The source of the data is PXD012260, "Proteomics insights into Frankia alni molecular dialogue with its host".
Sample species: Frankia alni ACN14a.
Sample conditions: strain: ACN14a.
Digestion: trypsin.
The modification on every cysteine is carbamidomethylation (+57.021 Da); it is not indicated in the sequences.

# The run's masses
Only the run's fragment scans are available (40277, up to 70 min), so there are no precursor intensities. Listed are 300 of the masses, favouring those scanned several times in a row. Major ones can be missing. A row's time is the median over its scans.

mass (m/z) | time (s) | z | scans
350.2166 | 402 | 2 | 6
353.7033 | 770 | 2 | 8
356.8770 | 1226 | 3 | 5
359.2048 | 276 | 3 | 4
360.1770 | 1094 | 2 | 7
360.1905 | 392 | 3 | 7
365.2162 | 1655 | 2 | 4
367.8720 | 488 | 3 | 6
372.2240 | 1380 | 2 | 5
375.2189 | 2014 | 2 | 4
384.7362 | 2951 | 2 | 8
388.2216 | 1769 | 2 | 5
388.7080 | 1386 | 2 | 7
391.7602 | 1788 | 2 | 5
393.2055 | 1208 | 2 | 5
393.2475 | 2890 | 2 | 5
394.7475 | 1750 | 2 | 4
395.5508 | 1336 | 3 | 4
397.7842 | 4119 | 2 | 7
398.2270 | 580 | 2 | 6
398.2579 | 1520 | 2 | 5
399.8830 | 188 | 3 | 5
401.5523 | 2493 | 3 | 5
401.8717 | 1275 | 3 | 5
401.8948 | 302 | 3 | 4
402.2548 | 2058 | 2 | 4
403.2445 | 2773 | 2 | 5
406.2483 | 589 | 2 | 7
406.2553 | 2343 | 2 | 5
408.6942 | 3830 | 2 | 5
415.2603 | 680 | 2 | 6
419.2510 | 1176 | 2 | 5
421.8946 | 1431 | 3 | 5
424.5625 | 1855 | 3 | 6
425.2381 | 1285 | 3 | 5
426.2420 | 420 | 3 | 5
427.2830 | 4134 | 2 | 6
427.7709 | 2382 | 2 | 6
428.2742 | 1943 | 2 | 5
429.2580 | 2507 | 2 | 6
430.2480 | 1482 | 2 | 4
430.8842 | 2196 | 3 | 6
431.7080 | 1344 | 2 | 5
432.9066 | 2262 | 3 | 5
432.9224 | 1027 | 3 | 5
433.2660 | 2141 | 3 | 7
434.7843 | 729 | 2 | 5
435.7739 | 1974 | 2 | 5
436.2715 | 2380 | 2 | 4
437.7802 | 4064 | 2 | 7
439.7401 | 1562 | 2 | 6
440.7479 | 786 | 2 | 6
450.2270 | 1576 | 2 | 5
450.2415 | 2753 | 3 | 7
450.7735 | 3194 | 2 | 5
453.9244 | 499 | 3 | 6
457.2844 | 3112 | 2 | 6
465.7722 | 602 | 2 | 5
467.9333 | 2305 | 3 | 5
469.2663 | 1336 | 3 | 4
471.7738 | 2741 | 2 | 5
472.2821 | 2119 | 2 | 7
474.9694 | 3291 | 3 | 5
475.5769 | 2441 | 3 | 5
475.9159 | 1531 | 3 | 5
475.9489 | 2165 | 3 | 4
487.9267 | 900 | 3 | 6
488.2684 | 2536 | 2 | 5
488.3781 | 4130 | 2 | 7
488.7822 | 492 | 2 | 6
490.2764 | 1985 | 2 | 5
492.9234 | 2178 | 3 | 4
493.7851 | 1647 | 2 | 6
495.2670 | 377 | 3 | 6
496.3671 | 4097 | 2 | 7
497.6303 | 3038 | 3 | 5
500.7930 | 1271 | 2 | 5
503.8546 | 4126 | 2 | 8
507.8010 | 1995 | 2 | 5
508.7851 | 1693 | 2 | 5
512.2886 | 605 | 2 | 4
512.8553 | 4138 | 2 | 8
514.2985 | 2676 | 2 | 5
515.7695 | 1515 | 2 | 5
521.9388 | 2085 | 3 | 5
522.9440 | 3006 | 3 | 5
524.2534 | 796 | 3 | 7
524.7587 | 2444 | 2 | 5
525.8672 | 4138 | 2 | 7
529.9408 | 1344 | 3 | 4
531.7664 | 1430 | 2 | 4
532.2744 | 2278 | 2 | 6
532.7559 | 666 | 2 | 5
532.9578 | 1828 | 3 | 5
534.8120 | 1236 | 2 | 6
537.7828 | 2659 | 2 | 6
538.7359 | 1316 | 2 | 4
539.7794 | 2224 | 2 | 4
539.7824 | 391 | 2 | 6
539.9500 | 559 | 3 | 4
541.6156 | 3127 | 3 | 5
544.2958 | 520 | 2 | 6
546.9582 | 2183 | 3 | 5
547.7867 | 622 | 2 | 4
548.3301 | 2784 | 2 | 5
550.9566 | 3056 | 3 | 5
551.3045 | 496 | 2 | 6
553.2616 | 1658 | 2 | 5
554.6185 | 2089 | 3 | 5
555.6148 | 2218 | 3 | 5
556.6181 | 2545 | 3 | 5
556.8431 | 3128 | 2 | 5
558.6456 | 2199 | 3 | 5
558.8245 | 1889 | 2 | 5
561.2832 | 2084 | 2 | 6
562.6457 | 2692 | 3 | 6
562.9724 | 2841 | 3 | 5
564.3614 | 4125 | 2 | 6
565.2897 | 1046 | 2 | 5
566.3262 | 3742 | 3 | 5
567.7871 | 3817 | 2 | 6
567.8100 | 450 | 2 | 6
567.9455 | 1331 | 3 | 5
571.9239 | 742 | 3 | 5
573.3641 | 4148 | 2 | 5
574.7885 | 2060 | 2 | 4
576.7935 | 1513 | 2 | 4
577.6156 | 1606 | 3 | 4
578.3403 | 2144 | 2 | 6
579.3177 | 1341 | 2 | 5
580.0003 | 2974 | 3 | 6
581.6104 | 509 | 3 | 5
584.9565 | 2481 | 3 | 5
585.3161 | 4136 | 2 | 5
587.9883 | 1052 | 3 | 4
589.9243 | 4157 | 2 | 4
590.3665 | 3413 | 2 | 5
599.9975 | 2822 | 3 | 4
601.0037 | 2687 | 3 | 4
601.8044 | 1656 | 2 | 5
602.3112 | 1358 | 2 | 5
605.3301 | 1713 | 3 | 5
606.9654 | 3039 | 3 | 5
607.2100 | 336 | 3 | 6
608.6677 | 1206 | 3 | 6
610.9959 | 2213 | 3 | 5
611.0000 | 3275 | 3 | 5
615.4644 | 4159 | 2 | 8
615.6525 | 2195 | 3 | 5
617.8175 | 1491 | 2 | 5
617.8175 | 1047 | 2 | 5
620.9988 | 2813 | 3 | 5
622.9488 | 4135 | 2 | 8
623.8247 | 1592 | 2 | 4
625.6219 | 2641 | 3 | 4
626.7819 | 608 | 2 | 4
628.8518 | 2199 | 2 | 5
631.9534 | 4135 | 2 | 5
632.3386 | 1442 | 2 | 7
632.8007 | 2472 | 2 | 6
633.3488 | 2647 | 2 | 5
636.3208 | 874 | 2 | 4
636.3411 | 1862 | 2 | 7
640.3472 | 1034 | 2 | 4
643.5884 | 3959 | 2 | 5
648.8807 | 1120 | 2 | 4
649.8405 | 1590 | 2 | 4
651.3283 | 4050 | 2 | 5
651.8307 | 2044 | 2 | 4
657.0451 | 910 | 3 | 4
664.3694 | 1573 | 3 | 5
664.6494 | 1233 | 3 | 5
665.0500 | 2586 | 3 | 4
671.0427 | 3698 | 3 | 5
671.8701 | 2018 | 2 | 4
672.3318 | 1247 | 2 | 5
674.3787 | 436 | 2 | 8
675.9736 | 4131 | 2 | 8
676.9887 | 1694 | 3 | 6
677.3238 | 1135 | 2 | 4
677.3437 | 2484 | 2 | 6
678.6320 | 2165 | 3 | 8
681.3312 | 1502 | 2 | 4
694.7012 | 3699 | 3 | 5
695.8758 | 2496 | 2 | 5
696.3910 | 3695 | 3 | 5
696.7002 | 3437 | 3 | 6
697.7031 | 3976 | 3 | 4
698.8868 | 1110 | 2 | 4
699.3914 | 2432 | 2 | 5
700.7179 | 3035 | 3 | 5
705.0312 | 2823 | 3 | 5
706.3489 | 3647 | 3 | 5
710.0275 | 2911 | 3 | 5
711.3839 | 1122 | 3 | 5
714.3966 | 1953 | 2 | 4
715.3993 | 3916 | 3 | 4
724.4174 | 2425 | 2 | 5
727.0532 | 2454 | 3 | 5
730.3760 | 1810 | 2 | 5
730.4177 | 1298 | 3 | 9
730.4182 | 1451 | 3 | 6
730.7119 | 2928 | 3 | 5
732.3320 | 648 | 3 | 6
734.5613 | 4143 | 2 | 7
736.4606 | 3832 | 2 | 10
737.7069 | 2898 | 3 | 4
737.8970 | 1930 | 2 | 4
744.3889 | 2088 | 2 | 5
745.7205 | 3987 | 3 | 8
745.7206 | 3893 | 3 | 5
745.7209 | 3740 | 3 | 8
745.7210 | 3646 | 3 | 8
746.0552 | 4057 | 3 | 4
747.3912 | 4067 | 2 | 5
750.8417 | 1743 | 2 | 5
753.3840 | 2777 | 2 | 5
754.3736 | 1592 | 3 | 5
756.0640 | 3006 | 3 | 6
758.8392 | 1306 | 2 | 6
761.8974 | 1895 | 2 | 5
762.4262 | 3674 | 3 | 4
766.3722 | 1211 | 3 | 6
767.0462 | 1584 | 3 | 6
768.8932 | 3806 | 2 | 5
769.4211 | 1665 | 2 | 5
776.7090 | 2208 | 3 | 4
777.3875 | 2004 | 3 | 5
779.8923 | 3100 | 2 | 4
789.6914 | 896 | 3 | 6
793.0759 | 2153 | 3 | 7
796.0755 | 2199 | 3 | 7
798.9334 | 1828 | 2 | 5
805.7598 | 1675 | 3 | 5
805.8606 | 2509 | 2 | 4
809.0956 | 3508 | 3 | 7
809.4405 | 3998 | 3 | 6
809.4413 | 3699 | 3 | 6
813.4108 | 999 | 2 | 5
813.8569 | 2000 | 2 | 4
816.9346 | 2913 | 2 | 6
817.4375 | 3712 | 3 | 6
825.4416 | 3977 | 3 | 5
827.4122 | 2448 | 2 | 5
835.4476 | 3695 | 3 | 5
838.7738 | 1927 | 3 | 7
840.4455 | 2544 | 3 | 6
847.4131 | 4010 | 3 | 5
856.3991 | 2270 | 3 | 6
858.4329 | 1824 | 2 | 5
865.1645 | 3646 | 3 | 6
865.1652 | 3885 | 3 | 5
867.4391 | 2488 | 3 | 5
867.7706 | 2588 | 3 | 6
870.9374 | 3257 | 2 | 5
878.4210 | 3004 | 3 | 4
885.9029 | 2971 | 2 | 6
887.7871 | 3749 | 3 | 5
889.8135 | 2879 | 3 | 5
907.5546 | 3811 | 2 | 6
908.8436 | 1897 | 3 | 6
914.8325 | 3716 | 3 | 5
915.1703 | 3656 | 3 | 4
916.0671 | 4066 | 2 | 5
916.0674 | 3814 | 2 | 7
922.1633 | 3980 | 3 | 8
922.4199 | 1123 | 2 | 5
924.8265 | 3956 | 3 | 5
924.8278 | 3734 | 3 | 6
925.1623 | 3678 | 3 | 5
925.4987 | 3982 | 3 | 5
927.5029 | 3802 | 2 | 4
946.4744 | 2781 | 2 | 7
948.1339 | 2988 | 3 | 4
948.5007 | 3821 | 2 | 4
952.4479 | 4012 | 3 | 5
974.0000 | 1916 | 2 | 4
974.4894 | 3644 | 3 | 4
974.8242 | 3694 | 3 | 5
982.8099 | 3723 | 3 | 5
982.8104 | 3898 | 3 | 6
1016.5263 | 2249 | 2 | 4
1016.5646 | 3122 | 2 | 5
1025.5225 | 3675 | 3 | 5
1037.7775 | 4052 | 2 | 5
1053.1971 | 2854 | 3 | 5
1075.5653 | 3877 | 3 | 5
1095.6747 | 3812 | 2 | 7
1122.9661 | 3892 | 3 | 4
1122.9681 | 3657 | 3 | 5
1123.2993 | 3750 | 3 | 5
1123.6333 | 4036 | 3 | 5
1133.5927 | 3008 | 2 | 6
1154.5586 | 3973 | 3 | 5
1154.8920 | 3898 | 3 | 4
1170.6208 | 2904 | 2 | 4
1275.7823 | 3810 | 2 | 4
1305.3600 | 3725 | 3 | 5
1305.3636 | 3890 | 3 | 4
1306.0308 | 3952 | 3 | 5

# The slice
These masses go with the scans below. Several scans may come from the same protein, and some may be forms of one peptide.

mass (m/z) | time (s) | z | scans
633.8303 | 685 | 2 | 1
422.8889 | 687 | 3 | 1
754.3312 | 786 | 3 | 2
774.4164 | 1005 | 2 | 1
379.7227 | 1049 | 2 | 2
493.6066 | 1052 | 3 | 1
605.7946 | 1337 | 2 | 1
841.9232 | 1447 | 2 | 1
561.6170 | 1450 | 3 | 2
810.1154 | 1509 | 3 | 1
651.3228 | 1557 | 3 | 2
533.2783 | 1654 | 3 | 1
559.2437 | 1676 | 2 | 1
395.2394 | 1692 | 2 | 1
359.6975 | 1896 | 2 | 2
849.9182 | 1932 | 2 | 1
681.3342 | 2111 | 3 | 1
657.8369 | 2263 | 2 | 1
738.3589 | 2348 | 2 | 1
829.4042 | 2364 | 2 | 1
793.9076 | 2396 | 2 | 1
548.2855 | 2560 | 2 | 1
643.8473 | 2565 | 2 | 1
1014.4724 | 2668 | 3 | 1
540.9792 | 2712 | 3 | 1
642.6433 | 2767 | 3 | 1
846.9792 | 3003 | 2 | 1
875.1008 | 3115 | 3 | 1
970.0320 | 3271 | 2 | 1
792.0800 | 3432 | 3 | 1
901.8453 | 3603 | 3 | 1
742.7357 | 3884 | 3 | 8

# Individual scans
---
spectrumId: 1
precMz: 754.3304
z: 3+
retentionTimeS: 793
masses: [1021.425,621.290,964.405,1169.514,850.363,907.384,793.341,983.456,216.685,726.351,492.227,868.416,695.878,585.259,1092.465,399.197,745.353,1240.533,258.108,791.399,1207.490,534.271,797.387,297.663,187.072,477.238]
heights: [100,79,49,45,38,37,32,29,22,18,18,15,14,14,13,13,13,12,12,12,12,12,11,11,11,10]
Annotation: 187.072: AD internal, 258.108: GAE internal, 399.197: b9++, 477.238: y5, 492.227: b11++, 585.259: b13++, 621.290: y7, 726.351: b8, 793.341: y9, 797.387: b9, 850.363: y10, 868.416: b10, 907.384: y11, 964.405: y12, 983.456: b11, 1021.425: y13, 1092.465: y14, 1169.514: b13, 1207.490: y15
Likeliest peptide: GRGPTGAEAADADAGGGGGDSGGGSTR
Match probability: 99%
Other contenders: none
From: Mannose-6-phosphate isomerase (manA, Q0RR92)

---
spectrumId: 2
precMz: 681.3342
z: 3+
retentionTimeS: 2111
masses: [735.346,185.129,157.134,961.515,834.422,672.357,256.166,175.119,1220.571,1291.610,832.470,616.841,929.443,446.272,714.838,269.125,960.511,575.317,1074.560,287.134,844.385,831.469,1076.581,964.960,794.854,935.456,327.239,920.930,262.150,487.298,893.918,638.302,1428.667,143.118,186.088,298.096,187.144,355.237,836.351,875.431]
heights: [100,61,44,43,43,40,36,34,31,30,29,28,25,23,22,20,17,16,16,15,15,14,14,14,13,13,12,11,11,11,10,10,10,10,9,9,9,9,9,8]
Annotation: 157.134: a2, 175.119: y1, 185.129: b2, 256.166: b3, 262.150: y2, 298.096: CH internal, 327.239: a4, 355.237: b4, 446.272: y4, 575.317: y5, 714.838: y13++, 735.346: y6, 794.854: y14++, 834.422: y7, 844.385: y15++, 893.918: y16++, 920.930: y17-NH3++, 929.443: y17++, 935.456: y8, 964.960: y18++, 1220.571: y11, 1291.610: y12, 1428.667: y13
Likeliest peptide: LAAVVCHAGNNTVCEALSR
Match probability: 99%
Other contenders: none
From: Glycosyl transferase (FRAAL1553, Q0RQG6)

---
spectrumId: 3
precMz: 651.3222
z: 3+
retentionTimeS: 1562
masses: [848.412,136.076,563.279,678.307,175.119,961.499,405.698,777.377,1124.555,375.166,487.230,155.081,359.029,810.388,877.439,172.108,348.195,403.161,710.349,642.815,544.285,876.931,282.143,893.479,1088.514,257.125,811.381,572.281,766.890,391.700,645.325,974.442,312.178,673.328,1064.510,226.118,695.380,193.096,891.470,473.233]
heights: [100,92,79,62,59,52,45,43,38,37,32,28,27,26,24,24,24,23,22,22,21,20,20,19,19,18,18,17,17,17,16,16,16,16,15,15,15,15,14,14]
Annotation: 136.076: imm. Y, 172.108: a2, 175.119: y1, 257.125: b3, 282.143: y5++, 312.178: y2, 348.195: YIA internal, 403.161: b4-NH3, 405.698: b8-H2O++, 487.230: b9-H2O++, 563.279: y5, 645.325: precursor-H2O+++, 673.328: b7-H2O, 678.307: y6, 710.349: y13++, 766.890: y14++, 777.377: y7, 810.388: b8-H2O, 811.381: b8-NH3, 848.412: y8, 876.931: y16++, 877.439: y16++ 13C, 961.499: y9, 974.442: b9-NH3, 1124.555: y10
Likeliest peptide: QAGYLTGHYIAVDGGHHR
Match probability: 99%
Other contenders: none
From: 3-oxoacyl-[acyl-carrier-protein] reductase (FRAAL3528, Q0RJY9)

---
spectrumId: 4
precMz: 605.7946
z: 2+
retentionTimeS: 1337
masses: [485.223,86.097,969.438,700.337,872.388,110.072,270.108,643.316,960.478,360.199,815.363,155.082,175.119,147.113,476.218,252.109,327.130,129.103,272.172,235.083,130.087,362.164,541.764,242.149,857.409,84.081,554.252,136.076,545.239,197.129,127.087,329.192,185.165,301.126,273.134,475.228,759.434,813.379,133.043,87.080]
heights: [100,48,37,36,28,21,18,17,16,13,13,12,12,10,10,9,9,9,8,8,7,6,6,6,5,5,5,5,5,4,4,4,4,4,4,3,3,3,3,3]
Annotation: 86.097: imm. L/I, 127.087: PG-CO internal, 155.082: PG internal, 175.119: y1, 242.149: b3, 270.108: PGD internal, 327.130: PGDG internal, 360.199: y3, 475.228: y4, 476.218: y10-H2O++, 485.223: y10++, 541.764: y11++, 643.316: y6, 700.337: y7, 815.363: y8, 872.388: y9, 969.438: y10
Likeliest peptide: GALPGDGPADNAR
Match probability: 99%
Other contenders: none
From: Urease subunit alpha (ureC, Q0RQS0)

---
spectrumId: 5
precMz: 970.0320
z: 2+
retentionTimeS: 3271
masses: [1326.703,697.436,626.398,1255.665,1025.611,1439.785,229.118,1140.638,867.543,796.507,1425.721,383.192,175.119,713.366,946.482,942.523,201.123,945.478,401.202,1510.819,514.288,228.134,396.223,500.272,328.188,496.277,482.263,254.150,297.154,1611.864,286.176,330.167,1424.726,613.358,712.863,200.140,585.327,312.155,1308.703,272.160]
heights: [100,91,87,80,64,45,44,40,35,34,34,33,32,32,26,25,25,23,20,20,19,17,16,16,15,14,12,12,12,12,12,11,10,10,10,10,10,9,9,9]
Annotation: 175.119: y1, 201.123: a2, 229.118: b2, 254.150: VTA-H2O internal, 272.160: VTA internal, 286.176: TAL internal, 312.155: EVT-H2O internal, 328.188: b3, 330.167: EVT internal, 401.202: EVTA internal, 482.263: b5-H2O, 500.272: b5, 613.358: b6, 626.398: y5, 697.436: y6, 796.507: y7, 867.543: y8, 1025.611: y10, 1140.638: y11, 1255.665: y12, 1308.703: y13-H2O, 1326.703: y13, 1439.785: y14, 1510.819: y15, 1611.864: y16
Likeliest peptide: VEVTALADDGTAVAPLQLR
Match probability: 99%
Other contenders: none
From: Mannose-6-phosphate isomerase (manA, Q0RR92)

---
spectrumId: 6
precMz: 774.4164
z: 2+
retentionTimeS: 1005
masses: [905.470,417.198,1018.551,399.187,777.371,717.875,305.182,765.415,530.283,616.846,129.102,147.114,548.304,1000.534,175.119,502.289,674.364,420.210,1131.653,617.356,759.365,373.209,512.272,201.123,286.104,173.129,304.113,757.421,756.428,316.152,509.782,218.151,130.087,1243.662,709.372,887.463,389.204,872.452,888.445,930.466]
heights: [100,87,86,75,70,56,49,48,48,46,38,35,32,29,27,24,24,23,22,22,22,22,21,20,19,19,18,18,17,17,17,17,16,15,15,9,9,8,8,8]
Annotation: 129.102: y1-H2O, 130.087: y1-NH3, 147.114: y1, 173.129: a2, 201.123: b2, 218.151: y2, 286.104: SDT-H2O internal, 304.113: SDT internal, 305.182: y3, 316.152: b3, 389.204: a4, 399.187: b4-H2O, 417.198: b4, 420.210: y4, 502.289: a5, 509.782: y9++, 512.272: b5-H2O, 530.283: b5, 548.304: y5, 616.846: y11++, 674.364: y12++, 709.372: y13-NH3++, 717.875: y13++, 759.365: y7-H2O, 765.415: precursor-H2O++, 777.371: y7, 887.463: y8-H2O, 888.445: y8-NH3, 905.470: y8, 1000.534: b9, 1018.551: y9, 1131.653: y10, 1243.662: b11
Likeliest peptide: ISDTIIKNDKDSAK
Match probability: 99%
Other contenders: none
From: DUF8175 domain-containing protein (FRAAL0038, Q0RUL8)

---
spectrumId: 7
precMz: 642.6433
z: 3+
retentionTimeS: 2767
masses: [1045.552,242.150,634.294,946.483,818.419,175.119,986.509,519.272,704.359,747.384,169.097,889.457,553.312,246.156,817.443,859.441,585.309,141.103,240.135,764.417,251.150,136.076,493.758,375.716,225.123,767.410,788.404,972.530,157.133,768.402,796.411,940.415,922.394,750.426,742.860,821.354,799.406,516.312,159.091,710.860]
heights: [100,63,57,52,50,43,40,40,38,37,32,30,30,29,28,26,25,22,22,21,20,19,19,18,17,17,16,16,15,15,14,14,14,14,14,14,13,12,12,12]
Annotation: 159.091: imm. W, 175.119: y1, 240.135: PAA internal, 251.150: b2, 493.758: y9++, 519.272: y4, 634.294: y5, 747.384: y6, 818.419: y7, 821.354: b7-H2O, 889.457: y8, 940.415: b8, 986.509: y9
Likeliest peptide: LHEDWGTTPAAIDACLR
Match probability: 99%
Other contenders: none
From: Urease subunit alpha (ureC, Q0RQS0)

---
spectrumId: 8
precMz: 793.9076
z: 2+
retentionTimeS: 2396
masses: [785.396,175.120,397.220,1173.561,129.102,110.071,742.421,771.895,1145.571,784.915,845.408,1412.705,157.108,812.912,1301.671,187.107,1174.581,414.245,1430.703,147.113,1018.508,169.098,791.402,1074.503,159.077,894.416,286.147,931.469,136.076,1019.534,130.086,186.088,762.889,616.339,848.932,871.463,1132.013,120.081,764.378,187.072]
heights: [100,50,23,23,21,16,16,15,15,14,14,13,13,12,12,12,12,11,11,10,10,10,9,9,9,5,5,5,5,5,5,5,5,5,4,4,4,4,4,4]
Annotation: 157.108: y1-H2O, 169.098: PA internal, 175.120: y1, 286.147: b2, 397.220: y4-NH3, 414.245: y4, 742.421: y8, 784.915: precursor-H2O++, 785.396: precursor-NH3++, 845.408: b6, 871.463: y9, 1074.503: b9, 1145.571: a10, 1173.561: b10, 1301.671: y12, 1412.705: b13, 1430.703: y13
Likeliest peptide: REWMIETAGVPAAR
Match probability: 99%
Other contenders: none
From: 3-oxoacyl-[acyl-carrier-protein] reductase (FRAAL3528, Q0RJY9)

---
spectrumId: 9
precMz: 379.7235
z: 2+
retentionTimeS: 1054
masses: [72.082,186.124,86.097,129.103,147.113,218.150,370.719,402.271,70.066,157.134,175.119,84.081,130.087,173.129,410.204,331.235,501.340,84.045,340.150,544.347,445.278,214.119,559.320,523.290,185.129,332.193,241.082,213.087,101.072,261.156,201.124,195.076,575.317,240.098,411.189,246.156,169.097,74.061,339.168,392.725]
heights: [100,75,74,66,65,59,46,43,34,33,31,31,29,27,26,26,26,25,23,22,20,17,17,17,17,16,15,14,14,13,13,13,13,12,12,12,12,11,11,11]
Annotation: 72.082: imm. V, 84.045: imm. E-H2O, 84.081: imm. K-NH3, 86.097: imm. L/I, 101.072: a1, 129.103: y1-H2O, 130.087: y1-NH3, 147.113: y1, 157.134: AL-CO internal, 185.129: AL internal, 201.124: y2-NH3, 218.150: y2, 240.098: b2-H2O, 241.082: b2-NH3, 331.235: y3, 339.168: b3-H2O, 340.150: b3-NH3, 370.719: precursor-H2O++, 402.271: y4, 410.204: b4-H2O, 411.189: b4-NH3, 501.340: y5, 523.290: b5-H2O
Likeliest peptide: QEVALAK
Match probability: 99%
Other contenders: none
From: Integral membrane protein (FRAAL0500, Q0RTC6)

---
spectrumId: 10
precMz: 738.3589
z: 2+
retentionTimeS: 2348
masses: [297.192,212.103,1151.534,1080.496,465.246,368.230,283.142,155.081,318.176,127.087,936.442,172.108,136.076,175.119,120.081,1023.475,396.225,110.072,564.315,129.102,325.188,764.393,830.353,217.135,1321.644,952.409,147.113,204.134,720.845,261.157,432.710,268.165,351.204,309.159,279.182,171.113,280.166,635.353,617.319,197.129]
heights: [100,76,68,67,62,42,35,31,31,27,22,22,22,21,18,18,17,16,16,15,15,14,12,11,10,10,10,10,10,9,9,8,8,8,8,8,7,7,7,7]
Annotation: 120.081: imm. F, 127.087: a2, 129.102: y1-H2O, 147.113: y1, 155.081: b2, 171.113: GL internal, 204.134: y2, 212.103: b3, 261.157: y3, 268.165: PGL internal, 297.192: a4, 318.176: y4, 325.188: b4, 368.230: a5, 396.225: b5, 465.246: y5, 564.315: y6, 635.353: y7, 764.393: y8, 936.442: y10, 1023.475: y11, 1080.496: y12, 1151.534: y13, 1321.644: y15
Likeliest peptide: GPGLAGSGDEAVFGGGK
Match probability: 99%
Other contenders: none
From: Urease subunit alpha (ureC, Q0RQS0)

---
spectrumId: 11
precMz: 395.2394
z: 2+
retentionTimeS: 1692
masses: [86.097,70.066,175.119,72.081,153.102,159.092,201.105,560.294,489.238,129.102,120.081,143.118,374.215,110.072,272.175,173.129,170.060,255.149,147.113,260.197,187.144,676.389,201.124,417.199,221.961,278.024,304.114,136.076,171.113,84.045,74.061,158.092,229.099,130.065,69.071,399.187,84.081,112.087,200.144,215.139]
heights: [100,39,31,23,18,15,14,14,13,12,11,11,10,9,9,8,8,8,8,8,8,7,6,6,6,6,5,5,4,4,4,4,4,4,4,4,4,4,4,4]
Relative to scan 6, this peptide measures about 758.35 Da lighter. The peaks in common include that scan's b2, b4 and y1. Shifted by that mass: that scan's y9 to 260.197 (y2 here).
Annotation: 74.061: imm. T, 84.081: imm. K-NH3, 86.097: imm. L/I, 129.102: y1-H2O, 147.113: y1, 173.129: a2, 201.124: b2, 260.197: y2, 304.114: SDT internal, 399.187: b4-H2O, 417.199: b4, 676.389: y6
Likeliest peptide: ISDTIIK
Match probability: 99%
Other contenders: none
From: DUF8175 domain-containing protein (FRAAL0038, Q0RUL8)

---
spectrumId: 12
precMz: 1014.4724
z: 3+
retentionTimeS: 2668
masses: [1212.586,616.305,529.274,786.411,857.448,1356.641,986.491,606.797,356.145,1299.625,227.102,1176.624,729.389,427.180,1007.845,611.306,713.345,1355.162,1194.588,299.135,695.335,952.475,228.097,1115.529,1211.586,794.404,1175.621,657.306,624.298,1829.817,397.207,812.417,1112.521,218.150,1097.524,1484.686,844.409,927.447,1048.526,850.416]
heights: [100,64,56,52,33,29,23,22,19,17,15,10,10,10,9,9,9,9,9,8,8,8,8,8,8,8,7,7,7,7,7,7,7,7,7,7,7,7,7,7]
Annotation: -
Likeliest peptide: unknown

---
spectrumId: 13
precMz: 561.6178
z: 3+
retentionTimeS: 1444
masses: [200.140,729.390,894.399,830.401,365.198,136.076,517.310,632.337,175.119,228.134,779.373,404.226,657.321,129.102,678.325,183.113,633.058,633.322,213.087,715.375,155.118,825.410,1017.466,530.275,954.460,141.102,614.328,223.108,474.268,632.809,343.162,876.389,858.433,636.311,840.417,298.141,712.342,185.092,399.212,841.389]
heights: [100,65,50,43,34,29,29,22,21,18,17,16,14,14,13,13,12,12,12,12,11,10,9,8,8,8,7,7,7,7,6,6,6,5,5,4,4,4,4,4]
Annotation: 175.119: y1, 298.141: PAE internal, 365.198: y6++, 404.226: y3, 517.310: y4, 614.328: y5-H2O, 632.337: y5, 657.321: b7, 729.390: y6, 825.410: b9, 840.417: y7-H2O, 858.433: y7, 954.460: b10
Likeliest peptide: LKDAGDGPAEPDITQR
Match probability: 90%
Other contenders: none
From: DUF8175 domain-containing protein (FRAAL0038, Q0RUL8)

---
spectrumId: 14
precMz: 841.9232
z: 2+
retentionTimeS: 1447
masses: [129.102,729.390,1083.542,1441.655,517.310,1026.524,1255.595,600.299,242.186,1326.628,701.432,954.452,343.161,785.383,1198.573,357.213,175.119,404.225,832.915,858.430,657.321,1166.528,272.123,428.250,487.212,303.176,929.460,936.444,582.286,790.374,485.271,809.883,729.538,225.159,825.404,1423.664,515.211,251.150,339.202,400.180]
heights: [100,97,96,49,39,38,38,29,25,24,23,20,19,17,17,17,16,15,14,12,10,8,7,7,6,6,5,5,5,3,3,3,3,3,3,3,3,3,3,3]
The same neutral mass as scan 13, at another charge and at about the same time. Recurring here: scan 13's b7, b9, b10, y1, y3, y4, y6 and y7.
Annotation: 175.119: y1, 225.159: b2-NH3, 242.186: b2, 303.176: y2, 339.202: b3-H2O, 357.213: b3, 404.225: y3, 428.250: b4, 485.271: b5, 517.310: y4, 582.286: b6-H2O, 600.299: b6, 657.321: b7, 729.390: y6, 785.383: y15++, 825.404: b9, 832.915: precursor-H2O++, 858.430: y7, 929.460: y8, 936.444: b10-H2O, 954.452: b10, 1026.524: y9, 1083.542: y10, 1166.528: b12, 1198.573: y11, 1255.595: y12, 1326.628: y13, 1441.655: y14
Likeliest peptide: LKDAGDGPAEPDITQR
Match probability: 99%
Other contenders: none
From: DUF8175 domain-containing protein (FRAAL0038, Q0RUL8)

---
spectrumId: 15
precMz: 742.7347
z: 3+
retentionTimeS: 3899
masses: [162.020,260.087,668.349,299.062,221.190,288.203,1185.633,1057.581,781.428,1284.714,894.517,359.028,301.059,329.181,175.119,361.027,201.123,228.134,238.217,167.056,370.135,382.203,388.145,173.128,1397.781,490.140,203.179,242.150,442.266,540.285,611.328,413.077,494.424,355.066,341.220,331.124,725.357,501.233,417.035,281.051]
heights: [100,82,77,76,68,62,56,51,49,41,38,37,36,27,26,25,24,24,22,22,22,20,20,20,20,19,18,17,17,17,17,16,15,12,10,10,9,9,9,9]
Annotation: -
Likeliest peptide: unassigned

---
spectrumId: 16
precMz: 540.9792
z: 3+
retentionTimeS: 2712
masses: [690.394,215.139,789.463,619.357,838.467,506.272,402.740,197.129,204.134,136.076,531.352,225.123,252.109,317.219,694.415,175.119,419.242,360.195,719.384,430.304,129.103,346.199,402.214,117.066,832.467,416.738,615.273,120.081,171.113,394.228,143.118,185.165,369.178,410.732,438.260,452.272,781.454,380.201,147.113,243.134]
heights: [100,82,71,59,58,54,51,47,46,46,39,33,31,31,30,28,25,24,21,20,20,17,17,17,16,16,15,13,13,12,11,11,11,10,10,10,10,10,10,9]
Annotation: 120.081: imm. F, 143.118: VA-CO internal, 171.113: VA internal, 175.119: y1, 215.139: EL-CO internal, 225.123: EL-H2O internal, 243.134: EL internal, 252.109: b2, 360.195: b6++, 380.201: b3, 402.214: y3-NH3, 416.738: b7++, 419.242: y3, 506.272: y4, 619.357: y5, 690.394: y6, 719.384: b6, 789.463: y7, 832.467: b7
Likeliest peptide: NHKPELIVALSPFR
Match probability: 99%
Other contenders: none
From: Mannose-6-phosphate isomerase (manA, Q0RR92)

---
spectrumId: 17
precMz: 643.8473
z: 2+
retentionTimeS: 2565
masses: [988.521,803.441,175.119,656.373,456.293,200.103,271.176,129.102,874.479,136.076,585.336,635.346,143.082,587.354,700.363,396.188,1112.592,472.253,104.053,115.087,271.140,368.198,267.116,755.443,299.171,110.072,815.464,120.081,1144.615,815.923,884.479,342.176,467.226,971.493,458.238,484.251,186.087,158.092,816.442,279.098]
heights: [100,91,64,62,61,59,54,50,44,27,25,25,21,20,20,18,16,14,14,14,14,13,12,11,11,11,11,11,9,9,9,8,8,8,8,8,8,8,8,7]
Annotation: 115.087: a2, 120.081: imm. F, 143.082: b2, 158.092: y1-NH3, 175.119: y1, 186.087: NA internal, 200.103: b3, 271.140: GVN internal, 271.176: a4, 299.171: b4, 342.176: AGVN internal, 396.188: b5-NH3, 456.293: y4, 467.226: b6-NH3, 484.251: b6, 585.336: y5, 656.373: y6, 803.441: y7, 874.479: y8, 971.493: y9-NH3, 988.521: y9, 1144.615: y11
Likeliest peptide: AAGVNAFAEPLAR
Match probability: 99%
Other contenders: none
From: 2-dehydro-3-deoxyglucarate aldolase (garL, Q0RKA4)

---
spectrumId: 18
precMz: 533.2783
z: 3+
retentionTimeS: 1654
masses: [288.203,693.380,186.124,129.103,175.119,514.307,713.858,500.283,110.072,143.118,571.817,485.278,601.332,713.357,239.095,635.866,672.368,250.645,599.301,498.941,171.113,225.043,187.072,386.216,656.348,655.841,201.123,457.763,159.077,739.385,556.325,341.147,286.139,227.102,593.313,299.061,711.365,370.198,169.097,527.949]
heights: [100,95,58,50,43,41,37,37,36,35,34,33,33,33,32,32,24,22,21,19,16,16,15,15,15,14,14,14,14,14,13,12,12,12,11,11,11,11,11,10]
Annotation: 169.097: b2-NH3, 175.119: y1, 186.124: b2, 250.645: y4++, 288.203: y2, 341.147: PEN internal, 500.283: y4, 601.332: y5, 672.368: y6, 711.365: b7
Likeliest peptide: GKADLPENTATPDIR
Match probability: 99%
Other contenders: none
From: Urease subunit alpha (ureC, Q0RQS0)

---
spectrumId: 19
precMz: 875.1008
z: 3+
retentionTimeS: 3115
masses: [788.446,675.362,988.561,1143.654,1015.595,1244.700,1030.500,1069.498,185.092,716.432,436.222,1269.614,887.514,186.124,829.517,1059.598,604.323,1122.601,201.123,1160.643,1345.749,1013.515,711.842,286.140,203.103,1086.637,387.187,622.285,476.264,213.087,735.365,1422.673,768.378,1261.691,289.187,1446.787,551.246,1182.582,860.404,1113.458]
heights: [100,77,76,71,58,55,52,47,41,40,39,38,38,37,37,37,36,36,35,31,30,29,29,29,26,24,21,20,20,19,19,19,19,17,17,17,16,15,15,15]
Annotation: -
Likeliest peptide: not identified

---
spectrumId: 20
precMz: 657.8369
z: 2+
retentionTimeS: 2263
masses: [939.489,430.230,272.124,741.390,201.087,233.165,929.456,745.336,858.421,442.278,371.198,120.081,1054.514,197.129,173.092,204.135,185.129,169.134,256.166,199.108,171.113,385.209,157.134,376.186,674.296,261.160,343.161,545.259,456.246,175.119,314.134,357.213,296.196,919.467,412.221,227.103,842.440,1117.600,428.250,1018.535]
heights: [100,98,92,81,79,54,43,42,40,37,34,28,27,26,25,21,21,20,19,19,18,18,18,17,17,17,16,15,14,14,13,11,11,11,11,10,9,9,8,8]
Annotation: 120.081: imm. F, 175.119: y1, 233.165: a2, 261.160: b2, 314.134: DPT internal, 371.198: y7++, 376.186: b3, 442.278: y4, 741.390: y7, 842.440: y8, 939.489: y9, 1054.514: y10
Likeliest peptide: IFDPTPSDAPVR
Match probability: 95%
Other contenders: none
From: Mannose-6-phosphate isomerase (manA, Q0RR92)
Likely co-fragmented peptide: AEALALAEDPEGK [z=2] - 201.087: b2, 204.135: y2, 272.124: b3, 385.209: b4, 430.230: y4, 456.246: b5, 545.259: y5, 674.296: y6, 745.336: y7, 858.421: y8, 929.456: y9

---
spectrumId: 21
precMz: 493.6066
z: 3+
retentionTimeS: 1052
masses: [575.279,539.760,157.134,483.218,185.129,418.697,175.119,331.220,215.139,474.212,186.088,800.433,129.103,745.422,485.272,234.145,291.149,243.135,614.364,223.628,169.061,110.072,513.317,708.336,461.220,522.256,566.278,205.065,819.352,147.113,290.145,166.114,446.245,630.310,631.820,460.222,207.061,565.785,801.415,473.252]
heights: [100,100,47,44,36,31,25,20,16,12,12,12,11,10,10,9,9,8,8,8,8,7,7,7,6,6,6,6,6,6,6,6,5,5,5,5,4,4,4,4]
Annotation: -
Likeliest peptide: no peptide assigned

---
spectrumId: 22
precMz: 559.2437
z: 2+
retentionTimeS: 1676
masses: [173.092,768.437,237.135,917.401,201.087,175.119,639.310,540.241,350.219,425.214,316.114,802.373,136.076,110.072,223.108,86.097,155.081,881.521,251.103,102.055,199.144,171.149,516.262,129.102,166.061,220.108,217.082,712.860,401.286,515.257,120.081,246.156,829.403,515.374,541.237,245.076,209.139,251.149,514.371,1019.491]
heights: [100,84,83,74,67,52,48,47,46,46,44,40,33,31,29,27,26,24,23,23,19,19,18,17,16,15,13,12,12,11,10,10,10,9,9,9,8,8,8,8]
Annotation: 102.055: imm. E, 136.076: imm. Y, 173.092: a2, 175.119: y1, 201.087: b2, 217.082: ED-CO internal, 223.108: SY-CO internal, 245.076: ED internal, 251.103: SY internal, 316.114: b3, 425.214: y3, 540.241: y4, 639.310: y5, 802.373: y6, 917.401: y7
Likeliest peptide: AEDYVDSYR
Match probability: 99%
Other contenders: none
From: 3-oxoacyl-[acyl-carrier-protein] reductase (FRAAL3528, Q0RJY9)

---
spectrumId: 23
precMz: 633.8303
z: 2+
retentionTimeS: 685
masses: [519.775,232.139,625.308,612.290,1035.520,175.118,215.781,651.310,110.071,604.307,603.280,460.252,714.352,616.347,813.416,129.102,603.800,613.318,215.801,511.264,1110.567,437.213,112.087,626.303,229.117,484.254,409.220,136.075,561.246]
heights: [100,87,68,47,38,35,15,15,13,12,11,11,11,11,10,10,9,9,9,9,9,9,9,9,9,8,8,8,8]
Annotation: 110.071: imm. H, 112.087: imm. R-NH3, 175.118: y1, 229.117: b2, 232.139: y2, 409.220: a4, 437.213: b4, 460.252: y4, 484.254: y8++, 511.264: y9-NH3++, 519.775: y9++, 616.347: y5, 625.308: precursor-NH3++, 651.310: b6, 714.352: y6-NH3, 813.416: y7-NH3, 1035.520: b9
Likeliest peptide: VEAHVDRVEGR
Match probability: 99%
Other contenders: none
From: Acyl-coenzyme A thioesterase THEM4 (FRAAL4781, Q0RGG5)

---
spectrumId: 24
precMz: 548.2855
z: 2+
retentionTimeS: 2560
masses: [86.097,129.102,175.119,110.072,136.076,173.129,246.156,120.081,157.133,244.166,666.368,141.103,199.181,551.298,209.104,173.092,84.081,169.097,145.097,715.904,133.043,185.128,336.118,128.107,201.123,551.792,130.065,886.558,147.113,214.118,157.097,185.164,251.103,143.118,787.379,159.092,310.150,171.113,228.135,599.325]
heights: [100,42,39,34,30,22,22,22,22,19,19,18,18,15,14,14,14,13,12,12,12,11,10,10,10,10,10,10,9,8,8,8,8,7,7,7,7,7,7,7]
Annotation: -
Likeliest peptide: no reliable match

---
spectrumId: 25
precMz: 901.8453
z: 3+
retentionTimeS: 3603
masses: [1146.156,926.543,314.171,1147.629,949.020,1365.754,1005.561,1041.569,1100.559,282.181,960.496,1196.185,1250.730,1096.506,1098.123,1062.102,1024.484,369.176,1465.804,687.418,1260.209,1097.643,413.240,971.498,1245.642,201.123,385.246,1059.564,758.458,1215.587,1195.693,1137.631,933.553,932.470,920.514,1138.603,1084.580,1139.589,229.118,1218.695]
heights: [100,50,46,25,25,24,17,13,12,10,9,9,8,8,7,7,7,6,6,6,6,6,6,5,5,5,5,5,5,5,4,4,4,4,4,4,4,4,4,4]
Annotation: 201.123: TV internal, 229.118: EV internal, 282.181: PAL internal, 314.171: b3, 385.246: a4, 413.240: b4, 687.418: y7, 758.458: y8, 920.514: y18++, 926.543: y10, 949.020: y19++, 1005.561: y20++, 1041.569: y11, 1062.102: y21++, 1137.631: y23-NH3++, 1138.603: y12-H2O, 1139.589: y12-NH3, 1146.156: y23++, 1195.693: y24++, 1196.185: y24++ 13C, 1260.209: y25++, 1465.804: y15
Likeliest peptide: ALEVPALLGAFRPLVDDPAAGAATVLR
Match probability: 99%
Other contenders: none
From: Mannose-6-phosphate isomerase (manA, Q0RR92)

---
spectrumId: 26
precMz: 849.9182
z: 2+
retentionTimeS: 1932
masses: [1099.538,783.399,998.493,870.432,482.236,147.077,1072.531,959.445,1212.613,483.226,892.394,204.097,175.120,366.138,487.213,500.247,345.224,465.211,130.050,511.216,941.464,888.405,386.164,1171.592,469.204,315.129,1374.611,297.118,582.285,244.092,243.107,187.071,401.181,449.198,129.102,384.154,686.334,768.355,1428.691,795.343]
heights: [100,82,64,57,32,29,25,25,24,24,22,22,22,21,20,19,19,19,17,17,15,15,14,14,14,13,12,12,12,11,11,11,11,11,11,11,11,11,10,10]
Annotation: 175.120: y1, 244.092: QD internal, 315.129: AQD internal, 345.224: y3, 386.164: b4, 469.204: b5-H2O, 487.213: b5, 582.285: b6-H2O, 686.334: y6, 783.399: y7, 870.432: y8, 941.464: y9, 998.493: y10, 1099.538: y11, 1212.613: y12, 1428.691: y14
Likeliest peptide: AAQDTITGASPPEDVAR
Match probability: 99%
Other contenders: none
From: Acyl-coenzyme A thioesterase THEM4 (FRAAL4781, Q0RGG5)

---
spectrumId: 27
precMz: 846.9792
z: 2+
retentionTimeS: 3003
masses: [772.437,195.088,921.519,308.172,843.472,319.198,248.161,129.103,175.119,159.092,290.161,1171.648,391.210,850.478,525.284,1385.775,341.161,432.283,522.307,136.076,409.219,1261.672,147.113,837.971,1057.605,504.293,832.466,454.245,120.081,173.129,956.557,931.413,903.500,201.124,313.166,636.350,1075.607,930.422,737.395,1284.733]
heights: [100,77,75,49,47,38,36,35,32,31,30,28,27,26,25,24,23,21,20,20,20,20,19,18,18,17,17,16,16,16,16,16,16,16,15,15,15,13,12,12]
Annotation: 129.103: y1-H2O, 147.113: y1, 159.092: imm. W, 195.088: b2, 248.161: y2, 290.161: b3-H2O, 308.172: b3, 319.198: y3, 341.161: PGW internal, 391.210: b4-H2O, 409.219: b4, 432.283: y4, 454.245: PGWI internal, 504.293: b5-H2O, 522.307: b5, 525.284: PGWIA internal, 636.350: b6, 737.395: b7, 772.437: y7, 832.466: b8-H2O, 837.971: precursor-H2O++, 843.472: y8, 850.478: b8, 903.500: b9-H2O, 921.519: b9, 956.557: y9, 1057.605: y10, 1171.648: y11, 1261.672: b12, 1284.733: y12, 1385.775: y13
Likeliest peptide: HGITINTIAPGWIATK
Match probability: 99%
Other contenders: none
From: 3-oxoacyl-[acyl-carrier-protein] reductase (FRAAL3528, Q0RJY9)

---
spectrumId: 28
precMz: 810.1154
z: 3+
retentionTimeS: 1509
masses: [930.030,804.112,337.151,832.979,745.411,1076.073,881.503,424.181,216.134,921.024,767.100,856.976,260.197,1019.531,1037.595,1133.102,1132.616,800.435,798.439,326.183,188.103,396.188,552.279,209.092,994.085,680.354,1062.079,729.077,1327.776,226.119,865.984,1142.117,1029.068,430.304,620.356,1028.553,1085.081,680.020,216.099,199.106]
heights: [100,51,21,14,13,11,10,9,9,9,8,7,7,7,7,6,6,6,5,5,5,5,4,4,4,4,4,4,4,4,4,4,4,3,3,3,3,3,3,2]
Annotation: 188.103: QS-CO internal, 199.106: a2, 209.092: b2-H2O, 216.099: QS internal, 216.134: SK internal, 226.119: PQ internal, 260.197: y2, 337.151: b3-H2O, 424.181: b4-H2O, 430.304: y4, 552.279: b5-H2O, 620.356: y12-NH3++, 767.100: y22+++, 804.112: precursor-H2O+++, 832.979: y16++, 881.503: y17++, 921.024: y18-H2O++, 930.030: y18++, 994.085: y19++, 1019.531: b20-H2O++, 1029.068: y20-NH3++, 1037.595: y20++, 1076.073: b21-H2O++, 1085.081: b21++, 1132.616: b22-H2O++, 1133.102: b22-NH3++, 1327.776: y13
Likeliest peptide: EPQSKPPHTVANATRPSTVGLLK
Match probability: 90%
Other contenders: none
From: 3-oxoacyl-[acyl-carrier-protein] reductase (FRAAL3528, Q0RJY9)

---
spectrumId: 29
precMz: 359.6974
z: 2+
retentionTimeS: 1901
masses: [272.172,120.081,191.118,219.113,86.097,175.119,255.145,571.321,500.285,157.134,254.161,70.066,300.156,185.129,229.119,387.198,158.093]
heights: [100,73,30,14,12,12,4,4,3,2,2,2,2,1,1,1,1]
Annotation: -
Likeliest peptide: unidentified

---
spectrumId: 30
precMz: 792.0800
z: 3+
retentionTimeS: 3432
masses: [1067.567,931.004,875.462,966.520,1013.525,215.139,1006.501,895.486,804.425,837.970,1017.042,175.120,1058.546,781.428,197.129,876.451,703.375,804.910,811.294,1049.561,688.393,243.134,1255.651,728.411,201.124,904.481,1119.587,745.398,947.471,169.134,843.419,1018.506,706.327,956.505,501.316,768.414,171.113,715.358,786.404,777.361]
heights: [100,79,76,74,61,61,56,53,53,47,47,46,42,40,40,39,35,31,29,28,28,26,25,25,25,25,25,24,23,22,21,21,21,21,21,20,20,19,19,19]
Annotation: 175.120: y1, 501.316: y4, 703.375: y6, 715.358: b6, 786.404: b7, 804.425: y7, 843.419: b8, 875.462: y8, 956.505: b9, 1006.501: y9, 1013.525: b10, 1119.587: y10, 1255.651: b12
Likeliest peptide: MLHAYVAGLGIEIMATSDNVLR
Match probability: 99%
Other contenders: none
From: Mannose-6-phosphate isomerase (manA, Q0RR92)

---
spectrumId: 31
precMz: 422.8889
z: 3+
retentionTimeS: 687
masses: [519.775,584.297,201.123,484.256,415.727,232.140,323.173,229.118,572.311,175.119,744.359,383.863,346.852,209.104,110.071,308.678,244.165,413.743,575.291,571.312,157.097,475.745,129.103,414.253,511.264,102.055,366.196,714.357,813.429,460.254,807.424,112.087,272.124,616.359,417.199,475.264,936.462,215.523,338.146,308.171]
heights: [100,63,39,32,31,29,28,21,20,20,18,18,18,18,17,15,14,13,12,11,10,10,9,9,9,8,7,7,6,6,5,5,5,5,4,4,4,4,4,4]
The same neutral mass as scan 23, in a different charge state and at about the same time. Recurring here: scan 23's b2, y1, y2, y4, y5, y8++ and y9++.
Annotation: 102.055: imm. E, 110.071: imm. H, 112.087: imm. R-NH3, 175.119: y1, 201.123: a2, 209.104: AH internal, 229.118: b2, 232.140: y2, 308.171: AHV internal, 308.678: y5++, 323.173: y8+++, 338.146: EAH internal, 346.852: y9+++, 366.196: y6++, 415.727: y7++, 460.254: y4, 475.745: y8-NH3++, 484.256: y8++, 511.264: y9-NH3++, 519.775: y9++, 575.291: y10-H2O++, 584.297: y10++, 616.359: y5, 714.357: y6-NH3, 813.429: y7-NH3
Likeliest peptide: VEAHVDRVEGR
Match probability: 99%
Other contenders: none
From: Acyl-coenzyme A thioesterase THEM4 (FRAAL4781, Q0RGG5)

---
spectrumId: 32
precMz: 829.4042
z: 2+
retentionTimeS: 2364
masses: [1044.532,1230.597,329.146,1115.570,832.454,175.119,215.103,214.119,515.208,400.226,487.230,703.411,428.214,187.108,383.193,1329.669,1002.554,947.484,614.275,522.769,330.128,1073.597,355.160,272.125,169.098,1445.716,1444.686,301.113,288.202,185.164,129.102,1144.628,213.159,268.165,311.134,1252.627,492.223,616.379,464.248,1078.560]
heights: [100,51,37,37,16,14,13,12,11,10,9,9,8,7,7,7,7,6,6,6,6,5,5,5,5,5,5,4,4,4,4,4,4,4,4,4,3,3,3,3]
Annotation: 169.098: AP internal, 175.119: y1, 185.164: VL-CO internal, 187.108: VD-CO internal, 213.159: VL internal, 214.119: b3, 215.103: VD internal, 272.125: GVD internal, 288.202: y2, 311.134: b4-H2O, 329.146: b4, 330.128: DVD internal, 383.193: VDAP internal, 428.214: b5, 522.769: y9++, 614.275: b7, 616.379: y5, 703.411: y6, 832.454: y7, 947.484: y8, 1044.532: y9, 1115.570: y10, 1230.597: y11, 1329.669: y12, 1444.686: y13
Likeliest peptide: GGVDVDAPDESTQVLR
Match probability: 99%
Other contenders: none
From: Integral membrane protein (FRAAL0500, Q0RTC6)

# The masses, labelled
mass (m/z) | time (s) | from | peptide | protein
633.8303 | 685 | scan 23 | VEAHVDRVEGR | Acyl-coenzyme A thioesterase THEM4 (Q0RGG5)
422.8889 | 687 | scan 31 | VEAHVDRVEGR | Acyl-coenzyme A thioesterase THEM4 (Q0RGG5)
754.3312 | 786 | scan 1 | GRGPTGAEAADADAGGGGGDSGGGSTR | manA
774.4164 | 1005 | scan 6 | ISDTIIKNDKDSAK | DUF8175 domain-containing protein (Q0RUL8)
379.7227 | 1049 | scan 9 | QEVALAK | Integral membrane protein (Q0RTC6)
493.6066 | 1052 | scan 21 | unlabelled | -
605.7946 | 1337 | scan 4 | GALPGDGPADNAR | ureC
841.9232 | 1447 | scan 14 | LKDAGDGPAEPDITQR | DUF8175 domain-containing protein (Q0RUL8)
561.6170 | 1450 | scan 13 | LKDAGDGPAEPDITQR | DUF8175 domain-containing protein (Q0RUL8)
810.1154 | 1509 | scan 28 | EPQSKPPHTVANATRPSTVGLLK | 3-oxoacyl-[acyl-carrier-protein] reductase (Q0RJY9)
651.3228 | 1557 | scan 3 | QAGYLTGHYIAVDGGHHR | 3-oxoacyl-[acyl-carrier-protein] reductase (Q0RJY9)
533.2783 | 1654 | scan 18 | GKADLPENTATPDIR | ureC
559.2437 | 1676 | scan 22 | AEDYVDSYR | 3-oxoacyl-[acyl-carrier-protein] reductase (Q0RJY9)
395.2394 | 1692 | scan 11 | ISDTIIK | DUF8175 domain-containing protein (Q0RUL8)
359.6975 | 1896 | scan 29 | unlabelled | -
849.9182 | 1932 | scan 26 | AAQDTITGASPPEDVAR | Acyl-coenzyme A thioesterase THEM4 (Q0RGG5)
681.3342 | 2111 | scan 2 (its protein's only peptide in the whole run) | LAAVVCHAGNNTVCEALSR | Glycosyl transferase (Q0RQG6) (rests on one peptide)
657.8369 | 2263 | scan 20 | IFDPTPSDAPVR | manA
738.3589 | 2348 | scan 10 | GPGLAGSGDEAVFGGGK | ureC
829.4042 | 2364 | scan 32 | GGVDVDAPDESTQVLR | Integral membrane protein (Q0RTC6)
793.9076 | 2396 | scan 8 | REWMIETAGVPAAR | 3-oxoacyl-[acyl-carrier-protein] reductase (Q0RJY9)
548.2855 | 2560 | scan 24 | unlabelled | -
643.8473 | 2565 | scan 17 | AAGVNAFAEPLAR | garL
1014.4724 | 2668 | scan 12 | unlabelled | -
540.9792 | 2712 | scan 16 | NHKPELIVALSPFR | manA
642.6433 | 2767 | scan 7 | LHEDWGTTPAAIDACLR | ureC
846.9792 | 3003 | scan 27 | HGITINTIAPGWIATK | 3-oxoacyl-[acyl-carrier-protein] reductase (Q0RJY9)
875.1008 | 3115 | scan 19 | unlabelled | -
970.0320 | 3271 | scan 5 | VEVTALADDGTAVAPLQLR | manA
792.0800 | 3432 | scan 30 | MLHAYVAGLGIEIMATSDNVLR | manA
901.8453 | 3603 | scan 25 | ALEVPALLGAFRPLVDDPAAGAATVLR | manA
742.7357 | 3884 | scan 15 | unlabelled | -

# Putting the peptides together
- Scans 1, 5, 16, 20, 25 and 30: 6 peptides of Mannose-6-phosphate isomerase (manA, Q0RR92). These scans cover residues 119-132, 149-175, 204-230, 284-305, 321-332 and 382-400 of its 431 residues.
- Scans 3, 8, 22, 27 and 28: 5 peptides of 3-oxoacyl-[acyl-carrier-protein] reductase (FRAAL3528, Q0RJY9). These scans cover residues 98-106, 141-163, 172-187, 206-219 and 237-254 of its 257 residues.
- Scans 4, 7, 10 and 18: 4 peptides of Urease subunit alpha (ureC, Q0RQS0). These scans cover residues 39-55, 227-243, 395-407 and 529-543 of its 575 residues.
- Scans 6, 11, 13 and 14: 3 peptides of DUF8175 domain-containing protein (FRAAL0038, Q0RUL8). These scans cover residues 149-162 and 235-250 of its 265 residues.
- Scans 9 and 32: 2 peptides of Integral membrane protein (FRAAL0500, Q0RTC6). These scans cover residues 25-40 and 85-91 of its 188 residues.
- Scans 23, 26 and 31: 2 peptides of Acyl-coenzyme A thioesterase THEM4 (FRAAL4781, Q0RGG5). These scans cover residues 19-35 and 150-160 of its 191 residues.